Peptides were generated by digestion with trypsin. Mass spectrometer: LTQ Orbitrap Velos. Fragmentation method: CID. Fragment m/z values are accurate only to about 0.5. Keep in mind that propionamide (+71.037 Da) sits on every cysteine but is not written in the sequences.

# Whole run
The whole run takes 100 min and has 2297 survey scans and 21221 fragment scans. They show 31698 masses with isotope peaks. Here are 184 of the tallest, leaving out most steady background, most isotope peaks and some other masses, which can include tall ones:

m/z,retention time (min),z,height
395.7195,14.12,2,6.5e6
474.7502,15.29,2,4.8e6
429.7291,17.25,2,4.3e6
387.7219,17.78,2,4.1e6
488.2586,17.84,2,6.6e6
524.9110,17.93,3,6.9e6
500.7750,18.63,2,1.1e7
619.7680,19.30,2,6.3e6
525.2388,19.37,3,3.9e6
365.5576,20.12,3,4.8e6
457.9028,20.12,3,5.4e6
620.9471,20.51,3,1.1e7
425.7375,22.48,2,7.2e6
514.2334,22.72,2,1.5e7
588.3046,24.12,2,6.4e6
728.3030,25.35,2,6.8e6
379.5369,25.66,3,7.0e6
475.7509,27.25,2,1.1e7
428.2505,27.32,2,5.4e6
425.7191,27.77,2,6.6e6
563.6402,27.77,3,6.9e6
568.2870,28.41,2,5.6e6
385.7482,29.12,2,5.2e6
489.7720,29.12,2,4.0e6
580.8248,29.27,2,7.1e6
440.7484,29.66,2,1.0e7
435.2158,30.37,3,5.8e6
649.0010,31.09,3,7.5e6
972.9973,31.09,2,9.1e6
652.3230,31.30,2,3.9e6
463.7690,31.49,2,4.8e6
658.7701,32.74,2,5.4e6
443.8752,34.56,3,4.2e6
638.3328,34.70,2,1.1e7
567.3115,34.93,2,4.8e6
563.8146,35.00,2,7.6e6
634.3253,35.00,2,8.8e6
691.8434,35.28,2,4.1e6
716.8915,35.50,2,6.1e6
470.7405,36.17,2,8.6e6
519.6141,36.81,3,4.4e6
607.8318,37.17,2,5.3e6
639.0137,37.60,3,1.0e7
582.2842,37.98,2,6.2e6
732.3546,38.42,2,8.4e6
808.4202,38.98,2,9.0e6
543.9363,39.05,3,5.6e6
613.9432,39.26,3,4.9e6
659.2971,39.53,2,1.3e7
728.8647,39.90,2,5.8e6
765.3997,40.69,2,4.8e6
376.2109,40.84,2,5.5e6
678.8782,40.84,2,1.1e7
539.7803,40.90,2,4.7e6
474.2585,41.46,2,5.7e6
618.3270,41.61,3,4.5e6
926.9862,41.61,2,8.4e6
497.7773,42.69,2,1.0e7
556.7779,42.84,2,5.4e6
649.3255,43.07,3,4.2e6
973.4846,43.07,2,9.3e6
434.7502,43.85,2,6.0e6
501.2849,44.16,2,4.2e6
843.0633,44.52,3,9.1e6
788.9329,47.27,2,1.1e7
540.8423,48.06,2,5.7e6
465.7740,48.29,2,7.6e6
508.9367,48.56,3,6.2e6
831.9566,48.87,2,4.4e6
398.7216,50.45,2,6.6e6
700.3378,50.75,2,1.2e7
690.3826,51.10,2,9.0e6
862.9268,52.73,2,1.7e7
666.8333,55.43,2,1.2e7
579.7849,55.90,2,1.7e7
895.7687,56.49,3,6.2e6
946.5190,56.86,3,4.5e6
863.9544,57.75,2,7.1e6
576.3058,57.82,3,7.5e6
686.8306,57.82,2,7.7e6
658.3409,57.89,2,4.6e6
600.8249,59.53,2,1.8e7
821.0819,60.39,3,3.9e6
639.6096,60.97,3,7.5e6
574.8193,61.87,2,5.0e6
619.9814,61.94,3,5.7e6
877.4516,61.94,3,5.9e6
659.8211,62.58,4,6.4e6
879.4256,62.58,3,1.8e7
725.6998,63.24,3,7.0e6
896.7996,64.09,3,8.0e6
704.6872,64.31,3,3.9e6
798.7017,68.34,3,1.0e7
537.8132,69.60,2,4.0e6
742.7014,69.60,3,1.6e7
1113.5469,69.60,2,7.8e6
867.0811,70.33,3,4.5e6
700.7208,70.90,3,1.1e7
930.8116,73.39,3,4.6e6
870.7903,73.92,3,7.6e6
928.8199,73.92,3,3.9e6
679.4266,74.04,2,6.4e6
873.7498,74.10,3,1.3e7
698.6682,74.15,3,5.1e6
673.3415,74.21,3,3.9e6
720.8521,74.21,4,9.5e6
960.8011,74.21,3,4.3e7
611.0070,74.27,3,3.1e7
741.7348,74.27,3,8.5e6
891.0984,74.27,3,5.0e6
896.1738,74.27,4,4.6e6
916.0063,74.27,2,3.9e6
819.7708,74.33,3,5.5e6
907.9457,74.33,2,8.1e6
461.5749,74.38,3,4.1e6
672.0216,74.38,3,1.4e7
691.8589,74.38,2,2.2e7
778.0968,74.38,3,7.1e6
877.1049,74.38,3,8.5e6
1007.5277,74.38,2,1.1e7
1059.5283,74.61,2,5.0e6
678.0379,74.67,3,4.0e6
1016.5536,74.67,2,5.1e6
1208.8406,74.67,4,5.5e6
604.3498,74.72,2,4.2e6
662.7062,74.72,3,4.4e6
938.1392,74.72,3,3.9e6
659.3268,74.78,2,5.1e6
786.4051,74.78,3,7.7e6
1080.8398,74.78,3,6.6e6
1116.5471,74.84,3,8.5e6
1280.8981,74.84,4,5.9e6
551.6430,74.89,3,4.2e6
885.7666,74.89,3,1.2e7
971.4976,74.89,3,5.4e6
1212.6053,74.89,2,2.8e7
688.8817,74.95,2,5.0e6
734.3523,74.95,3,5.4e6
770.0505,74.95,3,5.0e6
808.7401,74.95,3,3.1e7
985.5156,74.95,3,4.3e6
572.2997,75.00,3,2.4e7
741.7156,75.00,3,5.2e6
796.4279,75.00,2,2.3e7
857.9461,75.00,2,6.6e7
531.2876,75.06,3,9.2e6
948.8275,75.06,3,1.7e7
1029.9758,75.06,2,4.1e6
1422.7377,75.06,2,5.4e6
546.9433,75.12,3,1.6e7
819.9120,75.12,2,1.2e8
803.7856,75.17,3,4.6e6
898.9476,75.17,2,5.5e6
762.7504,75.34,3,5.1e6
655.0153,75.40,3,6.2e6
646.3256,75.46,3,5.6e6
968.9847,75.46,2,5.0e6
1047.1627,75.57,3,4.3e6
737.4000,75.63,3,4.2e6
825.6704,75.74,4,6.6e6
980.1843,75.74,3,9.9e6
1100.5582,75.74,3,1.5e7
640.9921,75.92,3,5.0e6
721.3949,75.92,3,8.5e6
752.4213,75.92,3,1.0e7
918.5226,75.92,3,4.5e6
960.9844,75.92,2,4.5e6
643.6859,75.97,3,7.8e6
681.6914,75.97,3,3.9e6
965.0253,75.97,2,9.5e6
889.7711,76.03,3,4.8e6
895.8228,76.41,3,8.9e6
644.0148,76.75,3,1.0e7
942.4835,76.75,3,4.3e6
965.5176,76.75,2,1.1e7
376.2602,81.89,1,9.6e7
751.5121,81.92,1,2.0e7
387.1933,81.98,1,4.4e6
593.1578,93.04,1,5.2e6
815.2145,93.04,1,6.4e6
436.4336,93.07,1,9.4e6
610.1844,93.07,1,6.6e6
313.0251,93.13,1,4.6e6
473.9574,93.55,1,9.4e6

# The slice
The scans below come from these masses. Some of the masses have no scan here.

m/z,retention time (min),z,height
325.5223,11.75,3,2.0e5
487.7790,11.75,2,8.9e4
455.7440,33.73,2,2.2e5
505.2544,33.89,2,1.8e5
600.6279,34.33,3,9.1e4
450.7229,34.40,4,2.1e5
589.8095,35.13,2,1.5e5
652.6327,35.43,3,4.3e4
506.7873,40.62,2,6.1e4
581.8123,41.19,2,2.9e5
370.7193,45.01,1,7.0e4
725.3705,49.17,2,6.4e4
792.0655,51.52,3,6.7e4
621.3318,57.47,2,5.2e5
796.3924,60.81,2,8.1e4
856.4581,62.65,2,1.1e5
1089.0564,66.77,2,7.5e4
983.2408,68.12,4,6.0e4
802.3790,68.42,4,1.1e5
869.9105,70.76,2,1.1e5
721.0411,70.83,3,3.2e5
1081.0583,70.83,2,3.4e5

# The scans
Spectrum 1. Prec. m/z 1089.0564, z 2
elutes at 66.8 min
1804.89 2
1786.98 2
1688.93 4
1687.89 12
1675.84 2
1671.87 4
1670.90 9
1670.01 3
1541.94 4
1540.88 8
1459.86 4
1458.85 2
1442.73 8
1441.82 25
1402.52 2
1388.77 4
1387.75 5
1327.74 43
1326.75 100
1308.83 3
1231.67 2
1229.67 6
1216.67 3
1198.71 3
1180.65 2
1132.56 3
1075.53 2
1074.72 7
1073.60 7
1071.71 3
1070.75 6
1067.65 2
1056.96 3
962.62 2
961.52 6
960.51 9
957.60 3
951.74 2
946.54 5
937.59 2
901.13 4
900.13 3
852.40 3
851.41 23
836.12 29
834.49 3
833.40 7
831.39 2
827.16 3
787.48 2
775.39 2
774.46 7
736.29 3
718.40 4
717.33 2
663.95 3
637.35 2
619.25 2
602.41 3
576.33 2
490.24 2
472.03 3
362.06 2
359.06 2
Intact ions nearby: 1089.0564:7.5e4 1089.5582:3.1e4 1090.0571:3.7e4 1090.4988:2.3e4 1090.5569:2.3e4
Fragment annotation: 1326.75: y12 | 1327.74: y12 M+1 | 1441.82: y13 | 851.41: b7 | 1687.89: y15 | 1670.90: y15-NH3 | 1540.88: y14 | 1442.73: y13 M+1 | 833.40: b7-H2O | 1229.67: y11 | 946.54: y8 | 901.13: y16^2+ | 1671.87: y15-NH3 M+1 | 718.40: b6-H2O | 1688.93: y15 M+1 | 1541.94: y14 M+1 | 663.95: y12^2+ | 1670.01: y15-H2O | 852.40: b7 M+1 | 1308.83: y12-H2O | 736.29: b6 | 1231.67: b11 | 619.25: b5-H2O | 1786.98: b16-H2O | 637.35: b5 | 490.24: b4 | 1675.84: b15 | 1804.89: b16
Possible peptides:
1. FQTIM(+15.99)VDPPSVDETVEILK: 0.99

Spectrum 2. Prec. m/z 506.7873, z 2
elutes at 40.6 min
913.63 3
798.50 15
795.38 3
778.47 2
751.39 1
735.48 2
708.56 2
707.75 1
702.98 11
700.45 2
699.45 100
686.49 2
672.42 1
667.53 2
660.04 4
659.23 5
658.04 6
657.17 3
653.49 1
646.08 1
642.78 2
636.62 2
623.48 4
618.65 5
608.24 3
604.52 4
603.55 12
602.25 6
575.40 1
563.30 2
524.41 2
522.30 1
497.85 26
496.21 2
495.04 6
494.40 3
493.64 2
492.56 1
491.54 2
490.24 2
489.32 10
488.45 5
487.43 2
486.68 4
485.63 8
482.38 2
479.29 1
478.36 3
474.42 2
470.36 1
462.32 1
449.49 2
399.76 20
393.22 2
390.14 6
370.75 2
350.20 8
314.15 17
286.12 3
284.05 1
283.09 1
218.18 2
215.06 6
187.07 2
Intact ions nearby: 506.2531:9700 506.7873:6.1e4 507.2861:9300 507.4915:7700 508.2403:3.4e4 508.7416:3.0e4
Fragment annotation: 699.45: y7 | 497.85: prec-H2O^2+ | 399.76: y8^2+ | 314.15: b3 | 798.50: y8 | 489.32: y5 | 350.20: y7^2+ | 215.06: b2 | 390.14: y4 | 602.25: y6 | 623.48: b6 | 913.63: y9 | 795.38: b8 | 286.12: a3 | 700.45: y7 M+1 | 490.24: y5 M+1
Possible peptides:
1. VDVPIVGDAK: 0.99

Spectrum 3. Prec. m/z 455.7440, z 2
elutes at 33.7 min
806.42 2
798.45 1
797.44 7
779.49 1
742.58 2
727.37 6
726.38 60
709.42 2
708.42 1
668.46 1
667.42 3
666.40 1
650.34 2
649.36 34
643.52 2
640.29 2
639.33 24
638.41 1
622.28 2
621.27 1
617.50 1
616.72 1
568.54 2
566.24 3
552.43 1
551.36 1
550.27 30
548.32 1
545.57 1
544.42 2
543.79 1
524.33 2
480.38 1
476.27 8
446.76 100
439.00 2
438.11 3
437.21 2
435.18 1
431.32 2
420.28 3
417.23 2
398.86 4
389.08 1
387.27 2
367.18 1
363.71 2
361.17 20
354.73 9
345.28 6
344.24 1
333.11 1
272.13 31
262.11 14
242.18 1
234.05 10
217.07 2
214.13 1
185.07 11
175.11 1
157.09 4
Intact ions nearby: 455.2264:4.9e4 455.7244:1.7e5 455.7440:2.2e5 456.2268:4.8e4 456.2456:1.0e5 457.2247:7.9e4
Fragment annotation: 446.76: prec-H2O^2+ | 726.38: y6 | 272.13: b3 | 639.33: y5 | 185.07: b2 | 354.73: y6-H2O^2+ | 476.27: y4 | 797.44: y7 | 345.28: y3 | 727.37: y6 M+1 | 566.24: b5 | 417.23: b4-H2O | 709.42: y6-NH3 | 640.29: y5 M+1 | 798.45: y7 M+1
Possible peptides:
1. IASYMGLR: 0.99

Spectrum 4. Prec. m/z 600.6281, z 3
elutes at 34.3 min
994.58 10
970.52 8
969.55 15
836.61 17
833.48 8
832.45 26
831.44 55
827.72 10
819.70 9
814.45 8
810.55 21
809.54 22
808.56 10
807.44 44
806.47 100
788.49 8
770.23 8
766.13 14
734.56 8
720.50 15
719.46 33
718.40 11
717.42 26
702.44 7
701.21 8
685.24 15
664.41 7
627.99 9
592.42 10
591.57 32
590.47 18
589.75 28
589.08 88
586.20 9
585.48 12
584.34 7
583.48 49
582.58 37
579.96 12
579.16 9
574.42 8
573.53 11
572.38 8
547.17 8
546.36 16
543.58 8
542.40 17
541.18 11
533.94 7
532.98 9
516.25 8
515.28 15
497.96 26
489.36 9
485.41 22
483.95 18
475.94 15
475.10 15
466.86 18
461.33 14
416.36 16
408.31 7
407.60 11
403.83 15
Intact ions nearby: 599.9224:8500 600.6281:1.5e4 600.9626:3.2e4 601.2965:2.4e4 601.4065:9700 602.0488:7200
Fragment annotation: 806.47: y6 | 831.44: b7 | 807.44: y6 M+1 | 719.46: y5 | 832.45: b7 M+1 | 717.42: b6 | 497.96: b8^2+ | 485.41: y7^2+ | 590.47: y4 | 542.40: y8^2+ | 416.36: b7^2+ | 546.36: b4 | 720.50: y5 M+1 | 969.55: y7 | 766.13: y12^2+ | 461.33: y3 | 718.40: b6 M+1 | 827.72: b13^2+ | 994.58: b8 | 627.99: y10^2+ | 788.49: y6-H2O | 572.38: y4-H2O | 970.52: y7 M+1
Possible peptides:
1. IRFEGNNYSEEWKK: 0.99

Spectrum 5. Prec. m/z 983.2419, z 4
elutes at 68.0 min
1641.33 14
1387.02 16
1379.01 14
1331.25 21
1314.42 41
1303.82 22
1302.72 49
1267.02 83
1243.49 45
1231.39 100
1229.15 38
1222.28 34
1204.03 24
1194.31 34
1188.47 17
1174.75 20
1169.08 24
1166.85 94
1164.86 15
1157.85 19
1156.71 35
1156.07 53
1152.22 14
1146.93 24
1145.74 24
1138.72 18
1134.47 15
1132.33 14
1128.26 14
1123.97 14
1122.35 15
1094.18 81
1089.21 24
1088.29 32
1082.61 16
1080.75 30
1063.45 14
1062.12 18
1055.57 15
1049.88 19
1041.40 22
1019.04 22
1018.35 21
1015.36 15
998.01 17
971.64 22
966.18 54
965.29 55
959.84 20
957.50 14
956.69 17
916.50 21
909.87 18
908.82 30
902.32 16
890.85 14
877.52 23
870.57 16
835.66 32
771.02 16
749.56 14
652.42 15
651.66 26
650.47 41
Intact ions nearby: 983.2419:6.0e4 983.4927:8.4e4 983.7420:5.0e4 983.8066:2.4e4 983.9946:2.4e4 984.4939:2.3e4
Fragment annotation: nothing assigned
Possible peptides: unknown

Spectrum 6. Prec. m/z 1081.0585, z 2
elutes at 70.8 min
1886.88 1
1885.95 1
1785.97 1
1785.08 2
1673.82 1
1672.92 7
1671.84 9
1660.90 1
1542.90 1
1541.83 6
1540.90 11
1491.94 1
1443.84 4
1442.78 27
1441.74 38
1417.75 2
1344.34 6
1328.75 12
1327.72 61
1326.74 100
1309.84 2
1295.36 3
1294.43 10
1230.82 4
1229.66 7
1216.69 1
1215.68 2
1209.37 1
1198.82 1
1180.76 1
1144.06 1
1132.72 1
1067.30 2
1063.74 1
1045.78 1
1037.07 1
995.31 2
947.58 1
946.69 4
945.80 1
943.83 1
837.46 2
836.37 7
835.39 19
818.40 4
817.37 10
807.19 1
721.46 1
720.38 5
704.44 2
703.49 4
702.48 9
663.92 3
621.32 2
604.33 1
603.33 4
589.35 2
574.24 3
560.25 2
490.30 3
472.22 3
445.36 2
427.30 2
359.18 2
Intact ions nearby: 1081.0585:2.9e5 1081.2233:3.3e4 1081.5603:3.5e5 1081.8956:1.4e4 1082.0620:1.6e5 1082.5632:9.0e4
Against scan 1, the neutral mass is about 16.00 Da lighter. Recurring here: that scan's b4, y8, y11, y12, y12^2+, y13 and y14. Moved by the same mass: that scan's b5 to 621.32, b6 to 720.38, b7 to 835.39, b11 to 1215.68, y15 to 1671.84.
Fragment annotation: 1326.74: y12 | 1327.72: y12 M+1 | 1441.74: y13 | 1442.78: y13 M+1 | 835.39: b7 | 1540.90: y14 | 817.37: b7-H2O | 1671.84: y15 | 702.48: y6 | 1672.92: y15 M+1 | 1229.66: y11 | 1541.83: y14 M+1 | 720.38: b6 | 1230.82: y11 M+1 | 603.33: b5-H2O | 946.69: y8 | 472.22: b4-H2O | 490.30: b4 | 663.92: y12^2+ | 1785.08: y16 | 1215.68: b11 | 621.32: b5 | 359.18: b3-H2O | 947.58: y8 M+1 | 1216.69: b11 M+1 | 1785.97: y16 M+1 | 721.46: b6 M+1
Possible peptides:
1. FQTIMVDPPSVDETVEILK: 0.99

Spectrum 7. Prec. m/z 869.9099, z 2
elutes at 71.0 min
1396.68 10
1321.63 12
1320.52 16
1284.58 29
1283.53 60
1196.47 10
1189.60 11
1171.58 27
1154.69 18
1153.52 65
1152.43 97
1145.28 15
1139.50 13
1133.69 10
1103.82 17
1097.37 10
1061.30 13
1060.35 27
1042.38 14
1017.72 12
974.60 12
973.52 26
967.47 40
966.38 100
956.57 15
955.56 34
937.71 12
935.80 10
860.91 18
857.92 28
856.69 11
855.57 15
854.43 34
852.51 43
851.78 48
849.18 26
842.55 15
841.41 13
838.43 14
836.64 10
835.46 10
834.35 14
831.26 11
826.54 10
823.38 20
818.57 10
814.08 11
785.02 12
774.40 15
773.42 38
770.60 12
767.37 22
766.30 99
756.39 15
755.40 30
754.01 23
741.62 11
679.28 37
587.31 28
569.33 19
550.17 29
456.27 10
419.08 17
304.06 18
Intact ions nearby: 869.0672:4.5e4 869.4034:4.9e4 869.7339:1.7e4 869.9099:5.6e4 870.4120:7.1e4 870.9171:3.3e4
Fragment annotation: 966.38: y8 | 766.30: y6 | 1152.43: y9 | 1153.52: y9 M+1 | 1283.53: y10 | 967.47: y8 M+1 | 773.42: b7 | 679.28: y5 | 955.56: b9-H2O | 854.43: b8-H2O | 755.40: b7-H2O | 1284.58: y10 M+1 | 550.17: y4 | 587.31: b6 | 1171.58: b11-H2O | 973.52: b9 | 767.37: y6 M+1 | 569.33: b6-H2O | 304.06: y2 | 860.91: prec-H2O^2+ | 419.08: y3 | 1320.52: b12 | 774.40: b7 M+1 | 855.57: b8-H2O M+1 | 756.39: b7-H2O M+1 | 956.57: b9-H2O M+1 | 1321.63: b12 M+1 | 974.60: b9 M+1 | 785.02: y13^2+ | 1189.60: b11 | 1396.68: y11 | 456.27: b5
Possible peptides:
1. VATALMWVTSEMDER: 0.99

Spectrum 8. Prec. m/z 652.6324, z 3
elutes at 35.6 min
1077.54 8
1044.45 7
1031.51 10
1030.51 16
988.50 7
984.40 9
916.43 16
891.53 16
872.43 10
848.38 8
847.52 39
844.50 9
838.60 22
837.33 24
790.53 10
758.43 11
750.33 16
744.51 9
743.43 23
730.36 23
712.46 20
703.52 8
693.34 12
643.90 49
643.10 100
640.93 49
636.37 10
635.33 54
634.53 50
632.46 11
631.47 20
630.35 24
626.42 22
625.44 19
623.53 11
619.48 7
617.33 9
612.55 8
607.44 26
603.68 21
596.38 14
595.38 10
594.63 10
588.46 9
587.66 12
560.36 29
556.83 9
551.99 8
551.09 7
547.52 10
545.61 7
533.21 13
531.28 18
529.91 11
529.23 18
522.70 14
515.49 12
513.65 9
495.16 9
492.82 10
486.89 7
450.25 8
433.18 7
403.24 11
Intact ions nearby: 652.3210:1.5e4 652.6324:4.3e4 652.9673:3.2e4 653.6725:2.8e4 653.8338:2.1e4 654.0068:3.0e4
Fragment annotation: 847.52: y14^2+ | 560.36: b9^2+ | 607.44: y10^2+ | 837.33: y7 | 630.35: b5 | 743.43: b6 | 712.46: y12^2+ | 750.33: y6 | 891.53: b15^2+ | 533.21: b4 | 693.34: y5 | 790.53: y13^2+ | 492.82: y8^2+ | 984.40: y8 | 844.50: b7 | 556.83: y9^2+ | 744.51: b6 M+1 | 450.25: y3 | 703.52: y12-H2O^2+ | 486.89: b8^2+ | 619.48: y4-NH3 | 433.18: y3-NH3
Possible peptides:
1. DFNRPITQM(+15.99)SGGWQM(+15.99)R: 0.99

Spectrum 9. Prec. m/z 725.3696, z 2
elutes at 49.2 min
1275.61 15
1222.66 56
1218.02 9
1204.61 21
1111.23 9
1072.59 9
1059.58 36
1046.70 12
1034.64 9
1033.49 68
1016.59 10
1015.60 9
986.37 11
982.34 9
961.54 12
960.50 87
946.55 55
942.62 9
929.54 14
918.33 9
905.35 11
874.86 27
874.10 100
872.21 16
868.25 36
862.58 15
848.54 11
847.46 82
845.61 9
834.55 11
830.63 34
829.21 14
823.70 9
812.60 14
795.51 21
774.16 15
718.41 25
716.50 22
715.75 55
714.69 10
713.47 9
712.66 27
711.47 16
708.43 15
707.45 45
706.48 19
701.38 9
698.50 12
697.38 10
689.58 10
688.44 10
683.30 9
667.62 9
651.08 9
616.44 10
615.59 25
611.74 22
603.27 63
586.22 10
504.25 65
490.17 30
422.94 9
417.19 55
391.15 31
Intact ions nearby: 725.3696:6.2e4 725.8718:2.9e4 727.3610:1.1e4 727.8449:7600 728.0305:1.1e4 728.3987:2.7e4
Fragment annotation: 960.50: y9 | 847.46: y8 | 1033.49: b9 | 504.25: y5 | 603.27: y6 | 1222.66: y11 | 417.19: y4 | 946.55: b8 | 1059.58: y10 | 391.15: b3 | 490.17: b4 | 718.41: y7 | 1204.61: b11 | 1275.61: b12 | 929.54: b8-NH3 | 961.54: y9 M+1 | 848.54: y8 M+1 | 1016.59: b9-NH3 | 1015.60: b9-H2O | 1034.64: b9 M+1 | 1072.59: b10-H2O | 701.38: y7-NH3
Possible peptides:
1. NIYVLEDVSGNAR: 0.99

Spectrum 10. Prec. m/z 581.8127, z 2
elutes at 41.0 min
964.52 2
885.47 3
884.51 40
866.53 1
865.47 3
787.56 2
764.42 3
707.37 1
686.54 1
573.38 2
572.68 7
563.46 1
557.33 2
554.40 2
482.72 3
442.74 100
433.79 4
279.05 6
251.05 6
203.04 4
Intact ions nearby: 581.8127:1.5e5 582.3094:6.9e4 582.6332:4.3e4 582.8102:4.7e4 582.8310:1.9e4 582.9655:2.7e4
Fragment annotation: 442.74: y8^2+ | 884.51: y8 | 572.68: prec-H2O^2+ | 279.05: b2 | 251.05: a2 | 433.79: y8-H2O^2+ | 885.47: y8 M+1
Possible peptides:
1. FMPTEPLVTK: 0.90

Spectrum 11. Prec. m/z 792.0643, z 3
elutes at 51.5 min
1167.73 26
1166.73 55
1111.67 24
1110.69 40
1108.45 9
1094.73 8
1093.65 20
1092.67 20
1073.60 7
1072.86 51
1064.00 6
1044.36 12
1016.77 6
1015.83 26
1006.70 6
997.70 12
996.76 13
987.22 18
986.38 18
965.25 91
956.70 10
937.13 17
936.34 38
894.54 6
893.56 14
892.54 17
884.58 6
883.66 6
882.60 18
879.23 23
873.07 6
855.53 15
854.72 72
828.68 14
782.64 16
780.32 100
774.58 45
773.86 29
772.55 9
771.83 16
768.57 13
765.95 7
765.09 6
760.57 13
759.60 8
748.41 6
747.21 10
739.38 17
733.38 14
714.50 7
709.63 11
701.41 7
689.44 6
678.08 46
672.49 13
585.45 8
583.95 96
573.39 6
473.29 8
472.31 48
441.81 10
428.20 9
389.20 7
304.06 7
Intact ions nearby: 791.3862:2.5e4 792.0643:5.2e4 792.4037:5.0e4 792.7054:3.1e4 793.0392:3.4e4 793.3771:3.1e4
Fragment annotation: 965.25: y17^2+ | 1072.86: y19^2+ | 936.34: y16^2+ | 1015.83: y18^2+ | 879.23: y15^2+ | 882.60: y8 | 892.54: b16-H2O^2+ | 771.83: y13^2+ | 828.68: y14^2+ | 996.76: y9 | 768.57: y7-NH3 | 672.49: y6 | 747.21: b13^2+ | 441.81: y8^2+ | 428.20: b4-H2O | 701.41: b7-H2O | 883.66: y8 M+1 | 573.39: y5
Possible peptides:
1. ETNTGDTLCDEKNPIVLEAIK: 0.99

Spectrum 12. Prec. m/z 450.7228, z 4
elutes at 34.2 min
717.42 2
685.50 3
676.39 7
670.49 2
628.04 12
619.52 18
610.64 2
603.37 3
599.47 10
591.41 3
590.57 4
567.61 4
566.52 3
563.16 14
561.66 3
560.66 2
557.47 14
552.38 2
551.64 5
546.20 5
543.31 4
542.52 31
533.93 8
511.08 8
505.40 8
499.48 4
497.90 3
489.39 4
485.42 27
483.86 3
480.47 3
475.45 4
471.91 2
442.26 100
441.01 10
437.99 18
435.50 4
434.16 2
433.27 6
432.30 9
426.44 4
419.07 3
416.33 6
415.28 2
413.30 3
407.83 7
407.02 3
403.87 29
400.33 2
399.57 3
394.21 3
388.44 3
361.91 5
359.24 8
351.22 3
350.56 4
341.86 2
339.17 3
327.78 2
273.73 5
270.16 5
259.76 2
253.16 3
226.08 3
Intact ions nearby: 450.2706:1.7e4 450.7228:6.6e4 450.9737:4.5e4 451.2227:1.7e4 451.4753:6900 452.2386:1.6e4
The same neutral mass as scan 4, in a different charge state and at about the same time. The peaks in common include scan 4's b6, y7^2+, y8^2+ and y10^2+.
Fragment annotation: 542.52: y8^2+ | 403.87: y6^2+ | 485.42: y7^2+ | 563.16: y13^3+ | 628.04: y10^2+ | 599.47: y9^2+ | 511.08: y12^3+ | 270.16: b2 | 603.37: b5 | 717.42: b6
Possible peptides:
1. IRFEGNNYSEEWKK: 0.99

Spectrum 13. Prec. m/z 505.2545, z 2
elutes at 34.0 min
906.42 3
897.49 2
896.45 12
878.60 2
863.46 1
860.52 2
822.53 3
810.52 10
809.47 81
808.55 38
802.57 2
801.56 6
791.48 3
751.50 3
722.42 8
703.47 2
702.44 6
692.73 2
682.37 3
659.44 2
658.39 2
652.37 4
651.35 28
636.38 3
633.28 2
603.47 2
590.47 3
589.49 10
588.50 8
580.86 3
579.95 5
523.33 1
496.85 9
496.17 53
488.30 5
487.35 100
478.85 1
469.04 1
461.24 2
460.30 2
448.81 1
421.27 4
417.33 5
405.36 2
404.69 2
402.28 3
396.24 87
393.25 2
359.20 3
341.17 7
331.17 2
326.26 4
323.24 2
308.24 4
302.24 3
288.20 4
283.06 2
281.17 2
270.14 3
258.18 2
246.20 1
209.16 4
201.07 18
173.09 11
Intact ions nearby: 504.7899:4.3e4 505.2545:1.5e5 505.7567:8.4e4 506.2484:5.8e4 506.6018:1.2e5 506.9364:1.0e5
Fragment annotation: nothing assigned
Possible peptides: no reliable match

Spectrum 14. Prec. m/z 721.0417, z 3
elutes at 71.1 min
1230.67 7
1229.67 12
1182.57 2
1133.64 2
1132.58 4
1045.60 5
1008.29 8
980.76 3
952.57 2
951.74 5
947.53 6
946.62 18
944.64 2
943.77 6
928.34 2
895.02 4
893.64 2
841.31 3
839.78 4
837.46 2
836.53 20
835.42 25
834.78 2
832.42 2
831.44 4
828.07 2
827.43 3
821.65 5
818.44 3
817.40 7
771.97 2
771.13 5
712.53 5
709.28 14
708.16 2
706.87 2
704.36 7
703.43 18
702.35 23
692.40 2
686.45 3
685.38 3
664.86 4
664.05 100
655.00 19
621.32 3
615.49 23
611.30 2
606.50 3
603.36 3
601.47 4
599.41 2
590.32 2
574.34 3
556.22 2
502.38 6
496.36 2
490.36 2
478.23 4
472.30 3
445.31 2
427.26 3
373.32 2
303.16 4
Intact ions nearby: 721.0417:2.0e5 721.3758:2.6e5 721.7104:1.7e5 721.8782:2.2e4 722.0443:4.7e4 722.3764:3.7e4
Same neutral mass as scan 6, in a different charge state and at about the same time. Shared peaks include scan 6's b4, b5, b7, y8, y11 and y12^2+.
Fragment annotation: 664.05: y12^2+ | 835.42: b7 | 702.35: y6 or b6-H2O | 615.49: y11^2+ | 655.00: y12-H2O^2+ | 946.62: y8 | 1229.67: y11 | 817.40: b7-H2O | 1230.67: y11 M+1 | 947.53: y8 M+1 | 943.77: y17^2+ | 502.38: y4 | 1045.60: y9 | 771.13: y14^2+ | 601.47: y5 | 831.44: y7 | 1132.58: y10 | 895.02: b16^2+ | 603.36: b5-H2O | 685.38: y6-NH3 | 621.32: b5 | 472.30: b4-H2O | 832.42: y7 M+1 | 373.32: y3 | 1133.64: y10 M+1 | 490.36: b4
Possible peptides:
1. FQTIMVDPPSVDETVEILK: 0.99

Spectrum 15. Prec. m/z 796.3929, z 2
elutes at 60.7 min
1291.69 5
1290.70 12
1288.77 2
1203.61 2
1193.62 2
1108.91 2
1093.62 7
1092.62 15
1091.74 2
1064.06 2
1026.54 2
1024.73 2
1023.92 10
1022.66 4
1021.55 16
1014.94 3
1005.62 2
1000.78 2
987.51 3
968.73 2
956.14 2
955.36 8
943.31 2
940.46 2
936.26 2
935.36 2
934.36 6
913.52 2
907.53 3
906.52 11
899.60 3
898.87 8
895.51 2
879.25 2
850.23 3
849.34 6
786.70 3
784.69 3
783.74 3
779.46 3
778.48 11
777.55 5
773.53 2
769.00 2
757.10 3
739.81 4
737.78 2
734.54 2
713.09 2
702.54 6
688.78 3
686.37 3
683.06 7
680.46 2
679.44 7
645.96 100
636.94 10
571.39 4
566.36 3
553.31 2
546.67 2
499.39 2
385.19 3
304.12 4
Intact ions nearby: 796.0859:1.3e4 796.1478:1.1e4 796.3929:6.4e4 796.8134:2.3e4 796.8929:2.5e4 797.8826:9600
Fragment annotation: 645.96: y12^2+ | 1021.55: y9 | 1092.62: y10 | 1290.70: y12 | 778.48: y6 | 906.52: y8 | 636.94: y12-H2O^2+ | 1093.62: y10 M+1 | 679.44: y5 | 702.54: y13^2+ | 1291.69: y12 M+1 | 1022.66: y9 M+1 | 571.39: b6 | 304.12: y2 | 566.36: y4 | 907.53: y8 M+1 | 686.37: b7 | 779.46: y6 M+1 | 913.52: b10 | 1288.77: b13 | 553.31: b6-H2O | 1193.62: y11 | 1026.54: b11 | 680.46: y5 M+1 | 895.51: b10-H2O
Possible peptides:
1. MGIPTAN(+0.98)GAVLFDER: 0.99

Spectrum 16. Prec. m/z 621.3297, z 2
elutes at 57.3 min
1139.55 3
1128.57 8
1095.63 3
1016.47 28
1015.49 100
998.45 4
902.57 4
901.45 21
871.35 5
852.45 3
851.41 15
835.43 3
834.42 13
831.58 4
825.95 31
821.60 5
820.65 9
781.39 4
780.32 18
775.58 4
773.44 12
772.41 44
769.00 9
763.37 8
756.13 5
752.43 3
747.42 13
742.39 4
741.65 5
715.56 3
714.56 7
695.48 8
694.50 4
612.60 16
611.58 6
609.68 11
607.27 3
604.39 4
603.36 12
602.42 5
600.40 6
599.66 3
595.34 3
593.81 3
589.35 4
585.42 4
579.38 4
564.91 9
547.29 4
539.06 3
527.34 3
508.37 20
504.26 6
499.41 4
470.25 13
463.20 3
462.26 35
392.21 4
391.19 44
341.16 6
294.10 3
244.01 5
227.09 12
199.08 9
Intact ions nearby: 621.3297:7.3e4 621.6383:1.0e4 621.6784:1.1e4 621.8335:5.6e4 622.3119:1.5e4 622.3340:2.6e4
Fragment annotation: 1015.49: y8 | 772.41: y6 | 391.19: y3 | 462.26: y4 | 1016.47: y8 M+1 | 901.45: y7 | 508.37: y8^2+ | 780.32: b6 | 612.60: prec-H2O^2+ | 851.41: b7 | 834.42: b7-NH3 | 470.25: b4 | 227.09: b2 | 773.44: y6 M+1 | 564.91: y9^2+ | 199.08: a2 | 1128.57: y9 | 763.37: b6-NH3 | 341.16: b3 | 998.45: y8-NH3 | 902.57: y7 M+1 | 392.21: y3 M+1 | 781.39: b6 M+1 | 589.35: a5 | 835.43: b7-NH3 M+1 | 852.45: b7 M+1 | 752.43: a6 | 463.20: y4 M+1 | 294.10: y2 | 1095.63: b9 | 607.27: y5-H2O
Possible peptides:
1. ILNEFYAPFK: 0.99

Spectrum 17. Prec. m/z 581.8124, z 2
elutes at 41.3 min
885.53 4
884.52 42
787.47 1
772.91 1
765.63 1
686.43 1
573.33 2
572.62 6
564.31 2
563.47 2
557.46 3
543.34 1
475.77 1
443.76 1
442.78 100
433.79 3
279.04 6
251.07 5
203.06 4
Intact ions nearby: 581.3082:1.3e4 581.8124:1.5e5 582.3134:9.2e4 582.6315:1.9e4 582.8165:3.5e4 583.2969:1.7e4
Same precursor as scan 10 and at about the same time. Recurring here: that scan's b2, y8 and y8^2+.
Fragment annotation: 442.78: y8^2+ | 884.52: y8 | 279.04: b2 | 251.07: a2 | 885.53: y8 M+1 | 433.79: y8-H2O^2+ | 557.46: y5
Possible peptides:
1. FMPTEPLVTK: 0.90

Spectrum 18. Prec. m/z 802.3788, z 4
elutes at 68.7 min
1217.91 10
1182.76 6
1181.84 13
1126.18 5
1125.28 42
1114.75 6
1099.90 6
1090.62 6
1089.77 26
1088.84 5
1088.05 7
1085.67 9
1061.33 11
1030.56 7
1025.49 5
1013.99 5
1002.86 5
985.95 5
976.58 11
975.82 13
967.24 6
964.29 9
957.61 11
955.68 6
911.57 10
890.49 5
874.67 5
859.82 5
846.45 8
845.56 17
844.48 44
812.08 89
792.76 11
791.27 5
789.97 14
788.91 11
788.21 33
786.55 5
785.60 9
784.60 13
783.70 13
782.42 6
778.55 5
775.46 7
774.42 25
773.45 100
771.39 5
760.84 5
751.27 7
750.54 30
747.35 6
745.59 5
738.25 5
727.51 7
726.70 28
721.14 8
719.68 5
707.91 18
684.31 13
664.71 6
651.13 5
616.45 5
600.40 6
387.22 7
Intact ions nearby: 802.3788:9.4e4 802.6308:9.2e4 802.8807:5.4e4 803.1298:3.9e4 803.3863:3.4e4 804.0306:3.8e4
Fragment annotation: 773.45: y7 | 844.48: y8 | 1125.28: b21^2+ | 1089.77: b20^2+ | 774.42: y7 M+1 | 845.56: y8 M+1 | 975.82: b17^2+ | 783.70: y22^3+ | 1181.84: b22^2+ | 957.61: y9 | 1061.33: b19^2+ | 911.57: b16^2+ or b9-H2O | 1085.67: y11 | 964.29: y27^3+ | 1025.49: b18^2+
Possible peptides:
1. AMLVAEDQAM(+15.99)DKEELMEVAGALAPAEEEAK as its M+1 isotope: 0.50
2. AM(+15.99)LVAEDQAMDKEELMEVAGALAPAEEEAK as its M+1 isotope: 0.35
3. AMLVAEDQAMDKEELM(+15.99)EVAGALAPAEEEAK as its M+1 isotope: 0.05

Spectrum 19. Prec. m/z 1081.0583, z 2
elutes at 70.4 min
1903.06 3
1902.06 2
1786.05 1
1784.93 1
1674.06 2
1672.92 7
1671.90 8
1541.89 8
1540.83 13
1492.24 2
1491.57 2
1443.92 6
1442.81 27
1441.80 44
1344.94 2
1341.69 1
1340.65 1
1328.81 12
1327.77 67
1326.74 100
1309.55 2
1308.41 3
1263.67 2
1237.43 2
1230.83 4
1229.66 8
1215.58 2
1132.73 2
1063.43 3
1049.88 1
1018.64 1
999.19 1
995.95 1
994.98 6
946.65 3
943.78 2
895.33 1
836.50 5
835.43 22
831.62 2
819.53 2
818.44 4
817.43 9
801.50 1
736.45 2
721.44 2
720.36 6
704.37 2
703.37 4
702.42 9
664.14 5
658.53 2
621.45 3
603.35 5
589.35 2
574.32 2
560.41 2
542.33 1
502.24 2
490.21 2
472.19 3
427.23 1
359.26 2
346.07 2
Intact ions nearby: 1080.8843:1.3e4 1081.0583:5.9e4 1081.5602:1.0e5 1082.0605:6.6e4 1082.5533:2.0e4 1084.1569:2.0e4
The same precursor as scan 6 and at about the same time. Shared peaks include that scan's b11, y8, y11, y12, y12^2+, y13, y14 and y15.
Fragment annotation: 1326.74: y12 | 1327.77: y12 M+1 | 1441.80: y13 | 1442.81: y13 M+1 | 835.43: b7 | 1540.83: y14 | 702.42: y6 or b6-H2O | 817.43: b7-H2O | 1229.66: y11 | 1671.90: y15 | 1541.89: y14 M+1 | 1672.92: y15 M+1 | 720.36: b6 | 603.35: b5-H2O | 664.14: y12^2+ | 1230.83: y11 M+1 | 946.65: y8 | 621.45: b5 | 472.19: b4-H2O | 1132.73: y10 | 1215.58: b11
Possible peptides:
1. FQTIMVDPPSVDETVEILK: 0.99

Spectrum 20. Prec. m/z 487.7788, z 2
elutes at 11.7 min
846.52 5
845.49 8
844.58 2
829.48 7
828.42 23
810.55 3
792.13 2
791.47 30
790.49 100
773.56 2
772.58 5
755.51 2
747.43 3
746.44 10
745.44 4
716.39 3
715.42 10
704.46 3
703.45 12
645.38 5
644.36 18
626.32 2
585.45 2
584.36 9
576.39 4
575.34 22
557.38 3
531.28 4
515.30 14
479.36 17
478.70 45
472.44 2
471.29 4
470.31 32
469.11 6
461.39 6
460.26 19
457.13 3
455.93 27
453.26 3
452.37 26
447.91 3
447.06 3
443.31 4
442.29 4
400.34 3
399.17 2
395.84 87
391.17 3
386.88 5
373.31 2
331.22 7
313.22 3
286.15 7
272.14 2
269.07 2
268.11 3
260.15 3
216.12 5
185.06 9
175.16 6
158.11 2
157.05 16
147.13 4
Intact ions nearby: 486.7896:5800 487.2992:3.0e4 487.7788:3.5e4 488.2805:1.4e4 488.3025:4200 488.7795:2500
Fragment annotation: 790.49: y7 | 395.84: y7^2+ | 478.70: prec-H2O^2+ | 791.47: y7 M+1 | 452.37: y8^2+ | 828.42: b8 | 575.34: y5 | 460.26: y4 | 644.36: b6 | 157.05: a2 | 515.30: b5 | 703.45: y6 | 715.42: b7 | 185.06: b2 | 331.22: y3 | 829.48: b8 M+1 | 461.39: y4 M+1 | 645.38: b6 M+1 | 147.13: y1 | 442.29: y4-H2O | 576.39: y5 M+1 | 400.34: b4 | 557.38: y5-H2O | 260.15: y2 | 810.55: b8-H2O | 704.46: y6 M+1 | 716.39: b7 M+1 | 313.22: y3-H2O | 626.32: b6-H2O | 272.14: b3
Possible peptides:
1. AISKDEAIK: 0.99

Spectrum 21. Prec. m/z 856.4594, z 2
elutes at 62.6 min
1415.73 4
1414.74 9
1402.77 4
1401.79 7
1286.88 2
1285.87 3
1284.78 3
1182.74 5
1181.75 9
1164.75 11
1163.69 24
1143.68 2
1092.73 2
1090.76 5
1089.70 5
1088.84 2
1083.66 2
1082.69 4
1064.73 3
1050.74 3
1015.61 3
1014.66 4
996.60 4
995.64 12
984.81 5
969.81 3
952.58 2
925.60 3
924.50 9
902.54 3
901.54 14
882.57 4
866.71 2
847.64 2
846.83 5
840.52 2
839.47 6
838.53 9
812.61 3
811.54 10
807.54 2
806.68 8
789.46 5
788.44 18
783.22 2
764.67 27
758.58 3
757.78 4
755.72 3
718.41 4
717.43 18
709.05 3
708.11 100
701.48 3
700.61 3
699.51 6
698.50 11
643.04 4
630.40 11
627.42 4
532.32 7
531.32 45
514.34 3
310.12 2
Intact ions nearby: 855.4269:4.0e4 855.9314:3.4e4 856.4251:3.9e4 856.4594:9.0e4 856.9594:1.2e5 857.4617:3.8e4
Fragment annotation: 708.11: y13^2+ | 531.32: y5 | 764.67: y14^2+ | 1163.69: b11-H2O | 788.44: y8 | 717.43: y7 | 901.54: y9 | 995.64: b9 | 698.50: b6 | 1164.75: b11-H2O M+1 | 630.40: y6 | 811.54: b7 | 1181.75: b11 | 1414.74: y13 | 924.50: b8 | 532.32: y5 M+1 | 699.51: b6 M+1 | 1182.74: b11 M+1 | 789.46: y8 M+1 | 1415.73: y13 M+1 | 1082.69: b10 | 1014.66: y10 | 718.41: y7 M+1 | 514.34: y5-NH3 | 902.54: y9 M+1 | 925.60: b8 M+1 | 1064.73: b10-H2O | 812.61: b7 M+1 | 1015.61: y10 M+1 | 1143.68: y11 | 1083.66: b10 M+1
Possible peptides:
1. LALPCEIIASVPSDGR: 0.99

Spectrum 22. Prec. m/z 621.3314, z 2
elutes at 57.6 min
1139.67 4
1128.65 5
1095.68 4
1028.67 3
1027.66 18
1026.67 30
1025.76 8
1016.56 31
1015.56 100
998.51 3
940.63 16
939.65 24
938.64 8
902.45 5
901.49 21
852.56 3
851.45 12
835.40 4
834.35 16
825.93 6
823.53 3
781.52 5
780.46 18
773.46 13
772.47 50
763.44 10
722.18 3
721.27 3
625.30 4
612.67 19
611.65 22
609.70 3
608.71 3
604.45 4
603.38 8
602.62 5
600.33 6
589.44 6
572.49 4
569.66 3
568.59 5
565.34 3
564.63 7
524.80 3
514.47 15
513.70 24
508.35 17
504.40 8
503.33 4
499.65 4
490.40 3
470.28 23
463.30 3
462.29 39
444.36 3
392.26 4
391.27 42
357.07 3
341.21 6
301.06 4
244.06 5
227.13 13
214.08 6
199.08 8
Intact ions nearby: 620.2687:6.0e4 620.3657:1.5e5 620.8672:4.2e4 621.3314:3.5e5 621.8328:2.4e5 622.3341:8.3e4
Same precursor as scan 16 and at about the same time. Recurring here: that scan's b9, y3, y4, y6, y7, y8, y8^2+ and y9.
Fragment annotation: 1015.56: y8 | 772.47: y6 | 391.27: y3 | 462.29: y4 | 1016.56: y8 M+1 | 470.28: b4 | 901.49: y7 | 780.46: b6 | 508.35: y8^2+ | 834.35: b7-NH3 | 227.13: b2 | 773.46: y6 M+1 | 851.45: b7 | 763.44: b6-NH3 | 199.08: a2 | 600.33: b5-NH3 | 341.21: b3 | 1128.65: y9 | 781.52: b6 M+1 | 902.45: y7 M+1 | 392.26: y3 M+1 | 835.40: b7-NH3 M+1 | 625.30: y5 | 1095.68: b9 | 852.56: b7 M+1 | 998.51: y8-NH3 | 444.36: y4-H2O | 463.30: y4 M+1
Possible peptides:
1. ILNEFYAPFK: 0.99

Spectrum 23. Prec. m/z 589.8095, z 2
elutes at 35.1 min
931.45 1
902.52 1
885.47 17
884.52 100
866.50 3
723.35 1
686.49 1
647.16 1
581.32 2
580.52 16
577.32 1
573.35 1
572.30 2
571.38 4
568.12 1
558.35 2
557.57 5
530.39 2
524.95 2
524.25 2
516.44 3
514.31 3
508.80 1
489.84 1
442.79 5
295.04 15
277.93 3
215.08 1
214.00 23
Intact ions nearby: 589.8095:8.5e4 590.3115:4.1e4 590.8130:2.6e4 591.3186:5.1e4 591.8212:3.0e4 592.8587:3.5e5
Against scan 10, the neutral mass is about 15.99 Da heavier. Recurring here: that scan's y8 and y8^2+. Moved by the same mass: that scan's b2 to 295.04.
Fragment annotation: 884.52: y8 | 885.47: y8 M+1 | 580.52: prec-H2O^2+ | 295.04: b2 | 442.79: y8^2+ | 557.57: y5 | 516.44: y9^2+ | 866.50: y8-H2O | 931.45: b8
Possible peptides:
1. FM(+15.99)PTEPLVTK: 0.99

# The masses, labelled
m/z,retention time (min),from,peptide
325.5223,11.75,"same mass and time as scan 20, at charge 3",AISKDEAIK
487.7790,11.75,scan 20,AISKDEAIK
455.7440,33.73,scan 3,IASYMGLR
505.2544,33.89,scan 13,unknown
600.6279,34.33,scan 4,IRFEGNNYSEEWKK
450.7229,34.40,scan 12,IRFEGNNYSEEWKK
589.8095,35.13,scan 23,FM(+15.99)PTEPLVTK
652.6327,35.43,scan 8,DFNRPITQM(+15.99)SGGWQM(+15.99)R
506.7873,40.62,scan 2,VDVPIVGDAK
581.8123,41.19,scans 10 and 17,FMPTEPLVTK
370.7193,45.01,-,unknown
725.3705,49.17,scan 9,NIYVLEDVSGNAR
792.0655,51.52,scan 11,ETNTGDTLCDEKNPIVLEAIK
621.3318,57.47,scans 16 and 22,ILNEFYAPFK
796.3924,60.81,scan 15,MGIPTAN(+0.98)GAVLFDER
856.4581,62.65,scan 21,LALPCEIIASVPSDGR
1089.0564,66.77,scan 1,FQTIM(+15.99)VDPPSVDETVEILK
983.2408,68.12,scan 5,unknown
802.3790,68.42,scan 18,AMLVAEDQAM(+15.99)DKEELMEVAGALAPAEEEAK as its M+1 isotope (site uncertain)
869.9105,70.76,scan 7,VATALMWVTSEMDER
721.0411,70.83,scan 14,FQTIMVDPPSVDETVEILK
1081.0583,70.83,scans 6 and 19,FQTIMVDPPSVDETVEILK